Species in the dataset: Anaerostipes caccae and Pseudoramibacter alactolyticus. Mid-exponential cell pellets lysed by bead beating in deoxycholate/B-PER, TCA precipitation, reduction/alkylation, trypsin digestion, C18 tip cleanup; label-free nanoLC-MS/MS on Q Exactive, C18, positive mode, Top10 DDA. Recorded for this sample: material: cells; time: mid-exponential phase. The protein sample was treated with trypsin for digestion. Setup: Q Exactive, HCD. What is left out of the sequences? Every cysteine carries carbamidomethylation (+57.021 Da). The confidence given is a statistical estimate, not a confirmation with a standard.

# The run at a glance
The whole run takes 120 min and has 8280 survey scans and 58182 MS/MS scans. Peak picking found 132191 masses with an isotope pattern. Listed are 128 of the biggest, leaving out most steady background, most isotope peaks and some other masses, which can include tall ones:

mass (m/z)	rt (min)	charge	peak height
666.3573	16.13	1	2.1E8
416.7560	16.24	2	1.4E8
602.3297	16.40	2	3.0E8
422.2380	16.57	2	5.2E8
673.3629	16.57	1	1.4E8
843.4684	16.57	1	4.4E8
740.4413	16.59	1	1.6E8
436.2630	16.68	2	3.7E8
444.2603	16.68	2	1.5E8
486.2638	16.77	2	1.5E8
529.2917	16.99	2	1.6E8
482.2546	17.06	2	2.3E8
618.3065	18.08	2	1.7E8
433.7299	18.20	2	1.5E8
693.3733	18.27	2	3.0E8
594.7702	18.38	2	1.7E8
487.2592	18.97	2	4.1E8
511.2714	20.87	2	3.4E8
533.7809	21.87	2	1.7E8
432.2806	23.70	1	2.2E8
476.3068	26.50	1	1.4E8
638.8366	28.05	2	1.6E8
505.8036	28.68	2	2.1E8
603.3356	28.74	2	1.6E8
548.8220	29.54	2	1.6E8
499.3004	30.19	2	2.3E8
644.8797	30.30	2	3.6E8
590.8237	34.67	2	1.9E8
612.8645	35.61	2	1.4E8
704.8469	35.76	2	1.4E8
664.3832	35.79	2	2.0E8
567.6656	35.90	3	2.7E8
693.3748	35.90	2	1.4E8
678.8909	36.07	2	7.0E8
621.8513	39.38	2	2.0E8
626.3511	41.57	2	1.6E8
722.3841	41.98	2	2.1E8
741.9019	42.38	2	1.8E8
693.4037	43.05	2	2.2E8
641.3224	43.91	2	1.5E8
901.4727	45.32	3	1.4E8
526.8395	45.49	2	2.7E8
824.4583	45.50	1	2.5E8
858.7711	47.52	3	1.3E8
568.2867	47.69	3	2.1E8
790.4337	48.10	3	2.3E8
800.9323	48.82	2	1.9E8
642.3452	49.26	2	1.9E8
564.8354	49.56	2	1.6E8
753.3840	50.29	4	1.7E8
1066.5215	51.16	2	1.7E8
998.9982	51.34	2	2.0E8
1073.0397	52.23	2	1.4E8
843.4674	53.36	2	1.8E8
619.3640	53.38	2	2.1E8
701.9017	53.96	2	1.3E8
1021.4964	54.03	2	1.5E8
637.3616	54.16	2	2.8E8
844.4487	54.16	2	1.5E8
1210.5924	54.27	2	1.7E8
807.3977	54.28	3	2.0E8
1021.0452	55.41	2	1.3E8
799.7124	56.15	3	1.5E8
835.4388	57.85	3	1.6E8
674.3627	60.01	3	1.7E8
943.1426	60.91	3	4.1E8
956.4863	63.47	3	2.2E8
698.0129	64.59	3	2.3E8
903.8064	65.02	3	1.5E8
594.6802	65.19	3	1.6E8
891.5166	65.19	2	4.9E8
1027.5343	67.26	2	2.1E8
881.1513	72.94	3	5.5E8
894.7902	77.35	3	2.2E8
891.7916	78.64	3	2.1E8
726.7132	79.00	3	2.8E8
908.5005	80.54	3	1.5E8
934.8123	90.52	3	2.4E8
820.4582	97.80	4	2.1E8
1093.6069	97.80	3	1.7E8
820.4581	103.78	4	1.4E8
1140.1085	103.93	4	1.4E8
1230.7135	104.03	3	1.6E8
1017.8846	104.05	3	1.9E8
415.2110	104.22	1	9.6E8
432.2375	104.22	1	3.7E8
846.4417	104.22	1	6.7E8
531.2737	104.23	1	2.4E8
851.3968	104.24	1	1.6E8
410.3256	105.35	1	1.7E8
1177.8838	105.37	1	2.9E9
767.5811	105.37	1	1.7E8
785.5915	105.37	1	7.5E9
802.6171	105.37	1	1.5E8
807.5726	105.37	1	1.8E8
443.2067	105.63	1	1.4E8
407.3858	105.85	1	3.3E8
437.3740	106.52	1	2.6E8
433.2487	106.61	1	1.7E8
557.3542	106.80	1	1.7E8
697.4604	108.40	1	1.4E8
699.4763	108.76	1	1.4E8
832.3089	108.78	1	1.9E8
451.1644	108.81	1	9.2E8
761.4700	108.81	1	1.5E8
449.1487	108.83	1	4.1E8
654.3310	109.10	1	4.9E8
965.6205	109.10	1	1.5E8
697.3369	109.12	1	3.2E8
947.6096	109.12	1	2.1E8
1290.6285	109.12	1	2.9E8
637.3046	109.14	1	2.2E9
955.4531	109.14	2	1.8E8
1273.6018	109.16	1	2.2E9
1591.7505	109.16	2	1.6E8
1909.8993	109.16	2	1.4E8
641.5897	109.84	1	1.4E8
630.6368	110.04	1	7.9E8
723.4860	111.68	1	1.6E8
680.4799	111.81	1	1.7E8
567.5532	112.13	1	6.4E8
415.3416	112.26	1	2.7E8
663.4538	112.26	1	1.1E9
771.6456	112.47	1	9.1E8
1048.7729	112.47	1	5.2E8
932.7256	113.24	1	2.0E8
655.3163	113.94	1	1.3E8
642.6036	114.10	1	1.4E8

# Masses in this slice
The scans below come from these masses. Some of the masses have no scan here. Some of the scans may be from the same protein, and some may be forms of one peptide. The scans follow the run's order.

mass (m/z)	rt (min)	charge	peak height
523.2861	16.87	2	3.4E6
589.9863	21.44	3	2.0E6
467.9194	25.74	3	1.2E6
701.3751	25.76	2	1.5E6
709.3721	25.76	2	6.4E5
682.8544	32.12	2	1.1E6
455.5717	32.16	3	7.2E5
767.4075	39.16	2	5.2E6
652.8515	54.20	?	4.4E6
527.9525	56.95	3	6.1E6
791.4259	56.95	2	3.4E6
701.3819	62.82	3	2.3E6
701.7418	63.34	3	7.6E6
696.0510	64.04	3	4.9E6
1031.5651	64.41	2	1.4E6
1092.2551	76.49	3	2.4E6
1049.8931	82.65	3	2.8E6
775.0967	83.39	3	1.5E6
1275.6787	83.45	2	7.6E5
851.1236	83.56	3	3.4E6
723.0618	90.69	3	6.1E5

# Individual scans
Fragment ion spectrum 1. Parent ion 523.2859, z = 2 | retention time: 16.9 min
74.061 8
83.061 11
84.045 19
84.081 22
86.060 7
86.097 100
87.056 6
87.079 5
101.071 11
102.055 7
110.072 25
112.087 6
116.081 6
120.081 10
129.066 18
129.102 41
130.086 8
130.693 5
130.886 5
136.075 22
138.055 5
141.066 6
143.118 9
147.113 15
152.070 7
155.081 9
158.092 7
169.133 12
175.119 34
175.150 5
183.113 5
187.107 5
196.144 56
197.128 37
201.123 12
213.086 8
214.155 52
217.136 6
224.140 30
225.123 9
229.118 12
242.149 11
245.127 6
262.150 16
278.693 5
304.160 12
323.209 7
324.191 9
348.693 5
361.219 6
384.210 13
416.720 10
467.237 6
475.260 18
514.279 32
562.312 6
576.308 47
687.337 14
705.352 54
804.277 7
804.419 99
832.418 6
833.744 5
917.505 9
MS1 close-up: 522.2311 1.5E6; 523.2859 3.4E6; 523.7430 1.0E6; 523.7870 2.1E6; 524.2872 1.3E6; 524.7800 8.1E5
Call: QIVETNVSR
P(correct): 0.99
Next best: -
Fragment assignments: 74.061: immonium T | 84.045: immonium E-H2O | 86.097: immonium L/I | 87.056: immonium N | 101.071: a1 | 102.055: immonium E | 112.087: immonium R-NH3 | 158.092: y1-NH3 | 175.119: y1 | 187.107: int VS | 201.123: int VE-CO | 214.155: a2 | 224.140: b2-H2O | 225.123: b2-NH3 | 229.118: int VE | 242.149: b2 | 245.127: y2-NH3 | 262.150: y2 | 323.209: b3-H2O | 324.191: b3-NH3 | 361.219: y3 | 475.260: y4 | 514.279: parent-H2O^2+ | 576.308: y5 | 687.337: y6-H2O | 705.352: y6 | 804.419: y7 | 917.505: y8

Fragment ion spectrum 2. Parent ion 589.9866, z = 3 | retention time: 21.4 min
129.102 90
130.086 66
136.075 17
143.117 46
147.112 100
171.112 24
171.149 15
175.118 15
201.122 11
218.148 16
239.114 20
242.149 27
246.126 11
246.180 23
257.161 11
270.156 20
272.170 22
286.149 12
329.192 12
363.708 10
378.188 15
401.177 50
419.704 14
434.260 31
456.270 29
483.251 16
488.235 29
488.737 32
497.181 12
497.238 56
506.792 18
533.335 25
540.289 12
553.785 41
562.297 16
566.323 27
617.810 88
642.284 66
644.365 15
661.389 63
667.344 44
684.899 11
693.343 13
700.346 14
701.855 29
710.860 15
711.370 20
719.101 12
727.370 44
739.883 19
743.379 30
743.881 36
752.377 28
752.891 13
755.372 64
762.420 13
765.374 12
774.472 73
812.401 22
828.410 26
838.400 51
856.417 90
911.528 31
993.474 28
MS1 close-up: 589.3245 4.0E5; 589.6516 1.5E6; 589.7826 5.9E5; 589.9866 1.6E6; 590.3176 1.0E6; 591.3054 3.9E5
Call: ERDPSGITHIQVSTVK picked at isotope +1
P(correct): 0.98
Next best: -
Fragment assignments: 129.102: y1-H2O | 130.086: y1-NH3 | 143.117: int GI-CO | 147.112: y1 | 171.112: int GI | 201.122: int TV | 239.114: int TH | 242.149: int IQ | 246.180: y2 | 286.149: b2 | 378.188: b7^2+ | 401.177: b3 | 419.704: b8-H2O^2+ | 434.260: y4 | 456.270: y8^2+ | 488.235: b9-H2O^2+ | 488.737: b9-H2O^2+ isotope | 497.238: b9^2+ | 506.792: y9^2+ | 533.335: y5 | 553.785: b10^2+ | 617.810: b11^2+ | 642.284: b6 | 644.365: y6-NH3 | 661.389: y6 | 667.344: b12^2+ | 701.855: b13-H2O^2+ | 710.860: b13^2+ | 727.370: a7 | 752.377: b14-H2O^2+ | 755.372: b7 | 774.472: y7 | 838.400: b8-H2O | 856.417: b8 | 911.528: y8 | 993.474: b9

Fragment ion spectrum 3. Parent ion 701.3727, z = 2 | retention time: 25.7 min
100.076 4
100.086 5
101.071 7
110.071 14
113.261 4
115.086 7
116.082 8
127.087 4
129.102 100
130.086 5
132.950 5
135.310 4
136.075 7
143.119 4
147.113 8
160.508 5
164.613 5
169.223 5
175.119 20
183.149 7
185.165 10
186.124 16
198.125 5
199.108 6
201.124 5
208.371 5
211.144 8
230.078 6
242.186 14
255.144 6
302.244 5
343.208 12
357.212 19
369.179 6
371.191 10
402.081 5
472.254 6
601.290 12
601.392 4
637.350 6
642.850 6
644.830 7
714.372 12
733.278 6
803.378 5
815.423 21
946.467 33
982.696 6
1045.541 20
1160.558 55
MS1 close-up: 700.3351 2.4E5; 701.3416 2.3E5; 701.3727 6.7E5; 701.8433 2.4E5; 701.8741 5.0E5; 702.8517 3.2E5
Call: LKDVMTLEEAPR
P(correct): 0.99
Next best: -
Fragment assignments: 175.119: y1 | 242.186: b2 | 255.144: y2-NH3 | 343.208: y3 | 357.212: b3 | 472.254: y4 | 601.290: y5 | 644.830: y11^2+ | 714.372: y6 | 815.423: y7 | 946.467: y8 | 1045.541: y9 | 1160.558: y10

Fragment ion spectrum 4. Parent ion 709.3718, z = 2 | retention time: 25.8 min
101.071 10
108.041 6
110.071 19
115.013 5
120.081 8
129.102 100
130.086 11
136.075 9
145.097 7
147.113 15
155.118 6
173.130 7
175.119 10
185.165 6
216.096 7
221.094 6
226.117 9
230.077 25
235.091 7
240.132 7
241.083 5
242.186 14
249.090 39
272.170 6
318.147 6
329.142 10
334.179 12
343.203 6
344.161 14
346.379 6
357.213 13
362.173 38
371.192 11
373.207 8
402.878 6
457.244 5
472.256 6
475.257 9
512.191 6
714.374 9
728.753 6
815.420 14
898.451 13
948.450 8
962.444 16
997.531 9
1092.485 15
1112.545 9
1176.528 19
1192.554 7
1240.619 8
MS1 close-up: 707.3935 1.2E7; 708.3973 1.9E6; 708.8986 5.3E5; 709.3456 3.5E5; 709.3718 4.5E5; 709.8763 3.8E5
Compared with scan 3, the neutral mass is about 16.00 Da heavier. Recurring here: that scan's b2, b3, y1, y3, y4, y6 and y7. Shifted by that mass: scan 3's y8 to 962.444.
Call: LKDVM[Oxidation]TLEEAPR
P(correct): 0.99
Next best: -
Fragment assignments: 175.119: y1 | 242.186: b2 | 272.170: y2 | 343.203: y3 | 357.213: b3 | 472.256: y4 | 714.374: y6 | 815.420: y7 | 962.444: y8 | 997.531: y9-CH4SO | 1112.545: y10-CH4SO | 1176.528: y10

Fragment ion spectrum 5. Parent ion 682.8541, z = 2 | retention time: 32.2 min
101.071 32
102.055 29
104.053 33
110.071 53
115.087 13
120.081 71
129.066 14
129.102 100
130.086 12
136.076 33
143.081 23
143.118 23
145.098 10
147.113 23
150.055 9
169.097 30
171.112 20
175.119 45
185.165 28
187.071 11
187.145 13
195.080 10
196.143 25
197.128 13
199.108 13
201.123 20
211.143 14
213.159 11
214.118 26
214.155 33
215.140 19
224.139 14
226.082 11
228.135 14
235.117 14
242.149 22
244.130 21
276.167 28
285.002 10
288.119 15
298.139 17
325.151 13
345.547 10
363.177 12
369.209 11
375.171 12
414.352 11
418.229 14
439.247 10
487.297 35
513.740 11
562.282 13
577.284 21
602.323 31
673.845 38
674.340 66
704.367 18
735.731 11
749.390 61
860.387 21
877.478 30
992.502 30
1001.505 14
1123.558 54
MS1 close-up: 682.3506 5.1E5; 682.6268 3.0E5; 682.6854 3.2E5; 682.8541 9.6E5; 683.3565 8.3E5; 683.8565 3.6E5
Call: QLMDKFDQLAR
P(correct): 0.99
Next best: -
Fragment assignments: 101.071: a1 | 104.053: immonium M | 120.081: immonium F | 175.119: y1 | 214.155: a2 | 224.139: b2-H2O | 242.149: b2 | 244.130: int DK | 276.167: int KF | 375.171: int MDK | 439.247: y7^2+ | 487.297: y4 | 562.282: y9^2+ | 602.323: y5 | 673.845: parent-H2O^2+ | 674.340: parent-NH3^2+ | 749.390: y6 | 860.387: b7-H2O | 877.478: y7 | 992.502: y8 | 1123.558: y9

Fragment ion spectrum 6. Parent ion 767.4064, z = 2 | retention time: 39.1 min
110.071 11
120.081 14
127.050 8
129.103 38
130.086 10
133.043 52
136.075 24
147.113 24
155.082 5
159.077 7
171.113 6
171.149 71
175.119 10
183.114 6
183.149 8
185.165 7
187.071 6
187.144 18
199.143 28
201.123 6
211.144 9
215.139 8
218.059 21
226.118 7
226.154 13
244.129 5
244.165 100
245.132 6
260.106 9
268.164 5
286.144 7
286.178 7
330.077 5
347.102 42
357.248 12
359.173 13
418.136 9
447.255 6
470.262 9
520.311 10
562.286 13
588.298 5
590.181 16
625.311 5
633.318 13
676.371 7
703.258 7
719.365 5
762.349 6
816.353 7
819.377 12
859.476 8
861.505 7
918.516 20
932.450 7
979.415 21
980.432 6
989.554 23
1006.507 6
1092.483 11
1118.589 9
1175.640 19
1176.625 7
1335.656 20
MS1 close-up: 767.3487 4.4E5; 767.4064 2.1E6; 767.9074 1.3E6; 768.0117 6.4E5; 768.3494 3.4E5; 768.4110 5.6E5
Call: VVCGEAGDILYIPK
P(correct): 0.99
Next best: -
Fragment assignments: 129.103: y1-H2O | 130.086: y1-NH3 | 133.043: immonium C(cam) | 136.075: immonium Y | 147.113: y1 | 159.077: int GE-CO | 171.149: a2 | 183.149: int IP-CO | 187.071: int GE | 199.143: b2 | 211.144: int IP | 218.059: int CG | 226.154: y2-H2O | 244.165: y2 | 260.106: int VC | 347.102: int CGE | 357.248: y3 | 359.173: b3 | 418.136: int CGEA | 520.311: y4 | 861.505: y7 | 918.516: y8 | 989.554: y9 | 1175.640: y11 | 1335.656: y12

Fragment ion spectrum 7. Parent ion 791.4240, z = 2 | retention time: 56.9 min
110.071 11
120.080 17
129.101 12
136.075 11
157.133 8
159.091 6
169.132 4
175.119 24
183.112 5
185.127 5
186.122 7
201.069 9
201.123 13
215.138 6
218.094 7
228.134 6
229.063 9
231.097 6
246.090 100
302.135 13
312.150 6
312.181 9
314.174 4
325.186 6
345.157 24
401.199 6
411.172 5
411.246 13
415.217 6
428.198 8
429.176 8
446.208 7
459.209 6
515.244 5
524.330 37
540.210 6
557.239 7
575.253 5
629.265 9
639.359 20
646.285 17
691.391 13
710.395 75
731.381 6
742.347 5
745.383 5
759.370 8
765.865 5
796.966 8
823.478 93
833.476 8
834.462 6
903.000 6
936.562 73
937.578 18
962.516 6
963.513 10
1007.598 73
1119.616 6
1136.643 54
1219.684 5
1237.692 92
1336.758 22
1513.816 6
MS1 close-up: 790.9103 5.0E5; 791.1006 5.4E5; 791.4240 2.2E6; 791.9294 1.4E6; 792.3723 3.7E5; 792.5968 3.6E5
Call: MNVTEALIADIVHR
P(correct): 0.99
Next best: -
Fragment assignments: 110.071: immonium H | 157.133: int AL-CO | 175.119: y1 | 183.112: int VT-H2O | 185.127: int AL | 201.123: int VT | 218.094: a2 | 229.063: b2-NH3 | 231.097: int TE | 246.090: b2 | 302.135: int TEA | 312.181: y2 | 345.157: b3 | 411.246: y3 | 415.217: int TEAL | 428.198: b4-H2O | 429.176: b4-NH3 | 446.208: b4 | 524.330: y4 | 557.239: b5-H2O | 575.253: b5 | 629.265: b6-NH3 | 639.359: y5 | 646.285: b6 | 710.395: y6 | 731.381: a7 | 742.347: b7-NH3 | 759.370: b7 | 823.478: y7 | 936.562: y8 | 1007.598: y9 | 1119.616: y10-NH3 | 1136.643: y10 | 1219.684: y11-H2O | 1237.692: y11 | 1336.758: y12

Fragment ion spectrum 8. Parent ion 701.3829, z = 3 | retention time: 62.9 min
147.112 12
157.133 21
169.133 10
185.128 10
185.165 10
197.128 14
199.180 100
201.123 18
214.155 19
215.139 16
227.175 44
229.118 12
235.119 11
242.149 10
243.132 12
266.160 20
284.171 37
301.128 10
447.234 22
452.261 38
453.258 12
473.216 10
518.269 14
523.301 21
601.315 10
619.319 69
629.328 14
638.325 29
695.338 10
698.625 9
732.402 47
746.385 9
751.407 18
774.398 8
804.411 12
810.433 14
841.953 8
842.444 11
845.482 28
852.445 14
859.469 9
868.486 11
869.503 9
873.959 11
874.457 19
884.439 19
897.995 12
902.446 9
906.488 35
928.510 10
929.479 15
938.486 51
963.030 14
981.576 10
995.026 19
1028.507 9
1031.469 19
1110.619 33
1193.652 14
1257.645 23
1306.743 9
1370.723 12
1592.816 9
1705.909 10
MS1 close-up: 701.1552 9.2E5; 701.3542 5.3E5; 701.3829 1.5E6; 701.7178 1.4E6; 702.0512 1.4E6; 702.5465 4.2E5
Call: LLEQIRDLEM[Oxidation]LITAYHK
P(correct): 0.99
Next best: -
Fragment assignments: 147.112: y1 | 197.128: int IT-H2O | 199.180: a2 | 201.123: int DL-CO | 214.155: int QI-CO | 215.139: int IT | 227.175: b2 | 229.118: int DL | 242.149: int QI | 243.132: int LE | 266.160: y2-H2O | 284.171: y2 | 301.128: int YH | 447.234: y3 | 473.216: int TAYH | 518.269: y4 | 601.315: y5-H2O | 619.319: y5 | 629.328: b10^2+ | 732.402: y6 | 845.482: y7 | 868.486: b7 | 873.959: y14^2+ | 874.457: y14^2+ isotope | 906.488: y15-CH4SO^2+ | 929.479: y15-H2O^2+ | 938.486: y15^2+ | 963.030: y16-CH4SO^2+ | 981.576: b8 | 995.026: y16^2+ | 1110.619: b9 | 1193.652: b10-CH4SO | 1257.645: b10 | 1370.723: b11

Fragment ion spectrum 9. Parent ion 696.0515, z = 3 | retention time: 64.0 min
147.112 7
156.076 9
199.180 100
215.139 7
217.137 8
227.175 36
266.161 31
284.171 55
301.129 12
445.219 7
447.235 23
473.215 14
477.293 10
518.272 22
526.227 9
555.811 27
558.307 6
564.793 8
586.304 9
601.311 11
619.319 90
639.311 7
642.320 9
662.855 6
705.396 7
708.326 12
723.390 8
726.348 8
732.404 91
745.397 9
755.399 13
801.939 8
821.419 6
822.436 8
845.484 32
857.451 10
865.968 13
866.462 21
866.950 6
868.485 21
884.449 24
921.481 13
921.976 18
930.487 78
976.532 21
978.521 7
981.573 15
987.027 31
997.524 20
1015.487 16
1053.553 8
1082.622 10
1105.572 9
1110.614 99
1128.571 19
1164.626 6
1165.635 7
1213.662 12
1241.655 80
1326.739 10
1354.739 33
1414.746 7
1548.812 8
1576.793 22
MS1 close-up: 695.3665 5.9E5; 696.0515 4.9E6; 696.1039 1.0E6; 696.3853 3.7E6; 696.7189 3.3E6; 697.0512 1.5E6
Against scan 8, this peptide measures about 15.99 Da lighter. Recurring here: scan 8's b9, y1, y2, y3, y4, y5, y6 and y7. Moved by the same mass, divided by the ion's charge: that scan's b10 to 1241.655, b11 to 1354.739, y14^2+ to 865.968, y15^2+ to 930.487, y16^2+ to 987.027.
Call: LLEQIRDLEMLITAYHK
P(correct): 0.99
Next best: -
Fragment assignments: 147.112: y1 | 199.180: a2 | 215.139: int IT | 227.175: b2 | 266.161: y2-H2O | 284.171: y2 | 301.129: int YH | 447.235: y3 | 473.215: int TAYH | 518.272: y4 | 555.811: b9^2+ | 601.311: y5-H2O | 619.319: y5 | 732.404: y6 | 745.397: y12^2+ | 801.939: y13^2+ | 845.484: y7 | 857.451: y14-NH3^2+ | 865.968: y14^2+ | 866.462: y14^2+ isotope | 868.485: b7 | 921.481: y15-H2O^2+ | 921.976: y15-NH3^2+ | 930.487: y15^2+ | 976.532: y8 | 978.521: y16-NH3^2+ | 981.573: b8 | 987.027: y16^2+ | 1082.622: a9 | 1105.572: y9 | 1110.614: b9 | 1213.662: a10 | 1241.655: b10 | 1326.739: a11 | 1354.739: b11

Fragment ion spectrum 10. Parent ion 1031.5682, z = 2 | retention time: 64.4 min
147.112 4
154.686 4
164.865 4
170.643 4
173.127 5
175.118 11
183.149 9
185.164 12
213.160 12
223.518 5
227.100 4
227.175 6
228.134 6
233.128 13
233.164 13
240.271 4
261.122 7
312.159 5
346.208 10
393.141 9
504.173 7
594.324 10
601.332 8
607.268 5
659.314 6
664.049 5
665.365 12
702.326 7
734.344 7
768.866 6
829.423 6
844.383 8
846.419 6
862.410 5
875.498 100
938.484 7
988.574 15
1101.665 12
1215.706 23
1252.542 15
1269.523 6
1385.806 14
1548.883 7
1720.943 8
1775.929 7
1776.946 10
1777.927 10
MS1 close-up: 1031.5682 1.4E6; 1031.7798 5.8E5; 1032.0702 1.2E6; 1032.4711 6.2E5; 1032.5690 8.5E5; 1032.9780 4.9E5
Call: VLEN[Deamidated]GYGINLLPLATFAQK
P(correct): 0.90
Next best: -
Fragment assignments: 147.112: y1 | 185.164: a2 | 213.160: b2 | 227.175: int LL | 228.134: int IN | 346.208: y3 | 393.141: int N[Deamidated]GYG | 594.324: y5 | 601.332: int PLATFA | 659.314: b6-H2O | 665.365: y6 | 734.344: b7 | 829.423: b8-H2O | 875.498: y8 | 988.574: y9 | 1101.665: y10 | 1215.706: y11 | 1385.806: y13 | 1548.883: y14 | 1720.943: y16

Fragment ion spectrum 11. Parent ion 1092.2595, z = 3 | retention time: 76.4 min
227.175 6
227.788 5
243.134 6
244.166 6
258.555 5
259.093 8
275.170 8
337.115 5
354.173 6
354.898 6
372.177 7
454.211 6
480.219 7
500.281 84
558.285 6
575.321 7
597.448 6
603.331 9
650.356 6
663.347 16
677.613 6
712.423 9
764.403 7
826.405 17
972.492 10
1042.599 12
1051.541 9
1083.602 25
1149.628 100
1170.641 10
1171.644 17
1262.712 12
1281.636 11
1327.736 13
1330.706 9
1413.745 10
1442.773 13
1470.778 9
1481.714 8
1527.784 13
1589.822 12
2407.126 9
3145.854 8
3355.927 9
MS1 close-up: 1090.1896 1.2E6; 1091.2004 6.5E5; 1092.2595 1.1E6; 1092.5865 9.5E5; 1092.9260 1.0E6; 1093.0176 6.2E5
Call: KVIEELGNTVSLEDLEELIPLIYYPQQK picked at isotope +1
P(correct): 0.90
Next best: -
Fragment assignments: 227.175: int LI | 243.134: int IE | 259.093: int EE | 275.170: y2 | 372.177: int IEE | 500.281: y4 | 575.321: y9^2+ | 650.356: int PLIYY | 663.347: y5 | 712.423: b6 | 764.403: b14^2+ | 826.405: y6 | 1083.602: b10 | 1149.628: y9 | 1170.641: b11 | 1171.644: b11 isotope | 1262.712: y10 | 1527.784: b14

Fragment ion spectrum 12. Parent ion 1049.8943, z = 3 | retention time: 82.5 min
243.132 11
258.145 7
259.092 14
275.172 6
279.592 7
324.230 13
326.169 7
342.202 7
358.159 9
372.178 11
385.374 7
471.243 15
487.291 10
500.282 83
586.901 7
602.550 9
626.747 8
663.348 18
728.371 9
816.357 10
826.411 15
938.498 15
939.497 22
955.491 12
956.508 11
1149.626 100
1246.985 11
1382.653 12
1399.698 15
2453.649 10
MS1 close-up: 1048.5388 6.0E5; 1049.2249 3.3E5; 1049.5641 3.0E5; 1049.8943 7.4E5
Call: VIEELGNTVSLEDLEELIPLIYYPQQK picked at isotope +2
P(correct): 0.90
Next best: -
Fragment assignments: 243.132: int IE | 258.145: y2-NH3 | 259.092: int EE | 275.172: y2 | 324.230: int LIP | 342.202: b3 | 358.159: int LED | 372.178: int IEE | 471.243: b4 | 487.291: int PLIY | 500.282: y4 | 663.348: y5 | 826.411: y6 | 938.498: b9-NH3 | 939.497: y7 | 1149.626: y9 | 1382.653: b13-NH3 | 1399.698: b13

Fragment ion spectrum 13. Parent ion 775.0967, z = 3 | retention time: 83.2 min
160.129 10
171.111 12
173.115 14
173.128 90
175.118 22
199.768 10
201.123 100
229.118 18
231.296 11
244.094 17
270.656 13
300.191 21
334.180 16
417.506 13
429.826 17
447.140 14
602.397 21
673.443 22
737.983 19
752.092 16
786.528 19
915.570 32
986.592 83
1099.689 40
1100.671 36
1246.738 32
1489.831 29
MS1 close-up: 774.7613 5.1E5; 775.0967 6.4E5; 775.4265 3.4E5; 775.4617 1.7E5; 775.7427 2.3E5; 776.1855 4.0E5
Call: SIVEYGLADQFIAEIASVIKR picked at isotope +1
P(correct): 0.99
Next best: -
Fragment assignments: 171.111: int GL | 173.128: a2 | 175.118: y1 | 201.123: b2 | 229.118: int VE | 244.094: int DQ | 300.191: b3 | 602.397: y5 | 673.443: y6 | 786.528: y7 | 915.570: y8 | 986.592: y9 | 1099.689: y10 | 1246.738: y11 | 1489.831: y13

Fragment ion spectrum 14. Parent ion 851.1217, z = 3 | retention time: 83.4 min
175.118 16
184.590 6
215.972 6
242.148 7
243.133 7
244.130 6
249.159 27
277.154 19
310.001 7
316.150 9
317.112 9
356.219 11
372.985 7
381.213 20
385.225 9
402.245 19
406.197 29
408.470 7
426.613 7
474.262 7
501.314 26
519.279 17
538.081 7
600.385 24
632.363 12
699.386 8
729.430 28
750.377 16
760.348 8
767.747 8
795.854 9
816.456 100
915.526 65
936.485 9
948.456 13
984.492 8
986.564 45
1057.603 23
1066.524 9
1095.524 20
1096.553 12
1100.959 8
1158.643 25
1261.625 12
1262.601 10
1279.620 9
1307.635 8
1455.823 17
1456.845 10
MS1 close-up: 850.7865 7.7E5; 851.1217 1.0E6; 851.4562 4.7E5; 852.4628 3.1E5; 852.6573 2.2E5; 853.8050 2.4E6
Call: YLELLSNDFPSITAAVSEVVNLR picked at isotope +1
P(correct): 0.99
Next best: -
Fragment assignments: 175.118: y1 | 242.148: int AAV | 243.133: int LE | 244.130: int TAA | 249.159: a2 | 277.154: b2 | 316.150: int VSE | 317.112: int SND | 356.219: int LEL | 385.225: y3-NH3 | 402.245: y3 | 406.197: b3 | 501.314: y4 | 519.279: b4 | 600.385: y5 | 632.363: b5 | 729.430: y6 | 816.456: y7 | 915.526: y8 | 948.456: b8 | 986.564: y9 | 1057.603: y10 | 1095.524: b9 | 1158.643: y11 | 1261.625: b11-H2O | 1262.601: b11-NH3 | 1279.620: b11 | 1455.823: y14

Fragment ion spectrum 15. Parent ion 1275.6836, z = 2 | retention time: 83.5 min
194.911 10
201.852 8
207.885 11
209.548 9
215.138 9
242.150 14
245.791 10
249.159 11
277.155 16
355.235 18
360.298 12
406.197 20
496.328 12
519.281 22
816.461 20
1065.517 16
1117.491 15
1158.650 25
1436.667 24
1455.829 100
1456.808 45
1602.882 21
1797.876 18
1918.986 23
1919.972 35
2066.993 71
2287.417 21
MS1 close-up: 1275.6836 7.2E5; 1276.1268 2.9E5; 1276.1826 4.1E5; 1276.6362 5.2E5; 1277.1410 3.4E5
Call: YLELLSNDFPSITAAVSEVVNLR
P(correct): 0.90
Next best: -
Fragment assignments: 215.138: int IT | 242.150: int AAV | 249.159: a2 | 277.155: b2 | 406.197: b3 | 519.281: b4 | 816.461: y7 | 1158.650: y11 | 1455.829: y14 | 1602.882: y15 | 1918.986: y18

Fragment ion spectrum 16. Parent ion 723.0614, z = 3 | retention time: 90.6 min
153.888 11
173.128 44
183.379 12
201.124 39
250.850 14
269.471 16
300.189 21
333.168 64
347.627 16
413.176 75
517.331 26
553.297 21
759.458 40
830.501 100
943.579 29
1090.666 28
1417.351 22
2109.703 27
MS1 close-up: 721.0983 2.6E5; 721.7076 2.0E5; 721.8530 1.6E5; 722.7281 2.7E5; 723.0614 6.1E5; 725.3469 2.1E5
Call: SIVEYGLADQFIAEIASVIK picked at isotope +1
P(correct): 0.90
Next best: -
Fragment assignments: 173.128: a2 | 201.124: b2 | 300.189: b3 | 517.331: y5 | 759.458: y7 | 830.501: y8 | 943.579: y9 | 1090.666: y10

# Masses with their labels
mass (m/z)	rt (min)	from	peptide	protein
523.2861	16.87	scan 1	QIVETNVSR	fbp
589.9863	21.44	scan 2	ERDPSGITHIQVSTVK picked at isotope +1	Ethanolamine utilization protein EutQ (E6MI88)
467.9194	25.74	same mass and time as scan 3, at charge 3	LKDVMTLEEAPR	Ethanolamine utilization protein EutQ (E6MI88)
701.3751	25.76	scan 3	LKDVMTLEEAPR	Ethanolamine utilization protein EutQ (E6MI88)
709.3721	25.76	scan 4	LKDVM[Oxidation]TLEEAPR	Ethanolamine utilization protein EutQ (E6MI88)
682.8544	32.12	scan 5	QLMDKFDQLAR	fbp
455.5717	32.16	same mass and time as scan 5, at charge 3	QLMDKFDQLAR	fbp
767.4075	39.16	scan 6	VVCGEAGDILYIPK	Ethanolamine utilization protein EutQ (E6MI88)
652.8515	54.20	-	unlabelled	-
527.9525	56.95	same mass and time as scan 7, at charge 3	MNVTEALIADIVHR	Ethanolamine utilization protein EutQ (E6MI88)
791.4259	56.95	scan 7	MNVTEALIADIVHR	Ethanolamine utilization protein EutQ (E6MI88)
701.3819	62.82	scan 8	LLEQIRDLEM[Oxidation]LITAYHK	fbp
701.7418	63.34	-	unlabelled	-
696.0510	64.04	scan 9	LLEQIRDLEMLITAYHK	fbp
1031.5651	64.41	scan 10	VLEN[Deamidated]GYGINLLPLATFAQK	fbp
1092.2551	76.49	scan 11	KVIEELGNTVSLEDLEELIPLIYYPQQK picked at isotope +1	fbp
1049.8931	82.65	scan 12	VIEELGNTVSLEDLEELIPLIYYPQQK picked at isotope +2	fbp
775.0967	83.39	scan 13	SIVEYGLADQFIAEIASVIKR picked at isotope +1	fbp
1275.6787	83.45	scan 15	YLELLSNDFPSITAAVSEVVNLR	fbp
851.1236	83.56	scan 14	YLELLSNDFPSITAAVSEVVNLR picked at isotope +1	fbp
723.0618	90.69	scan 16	SIVEYGLADQFIAEIASVIK picked at isotope +1	fbp

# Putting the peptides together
- Scans 1, 5, 8, 9, 10, 11, 12, 13, 14, 15 and 16: 9 peptides of Fructose-1,6-bisphosphatase class 3 (fbp, E6MHN4). These scans cover residues 15-37, 74-101, 176-196, 265-283, 448-458, 617-625 and 637-653 of its 662 residues.
- Scans 2, 3, 4, 6 and 7: 4 peptides of Ethanolamine utilization protein EutQ (HMP0721_1621, E6MI88). These scans cover residues 1-14, 31-46, 58-69 and 107-120 of its 144 residues.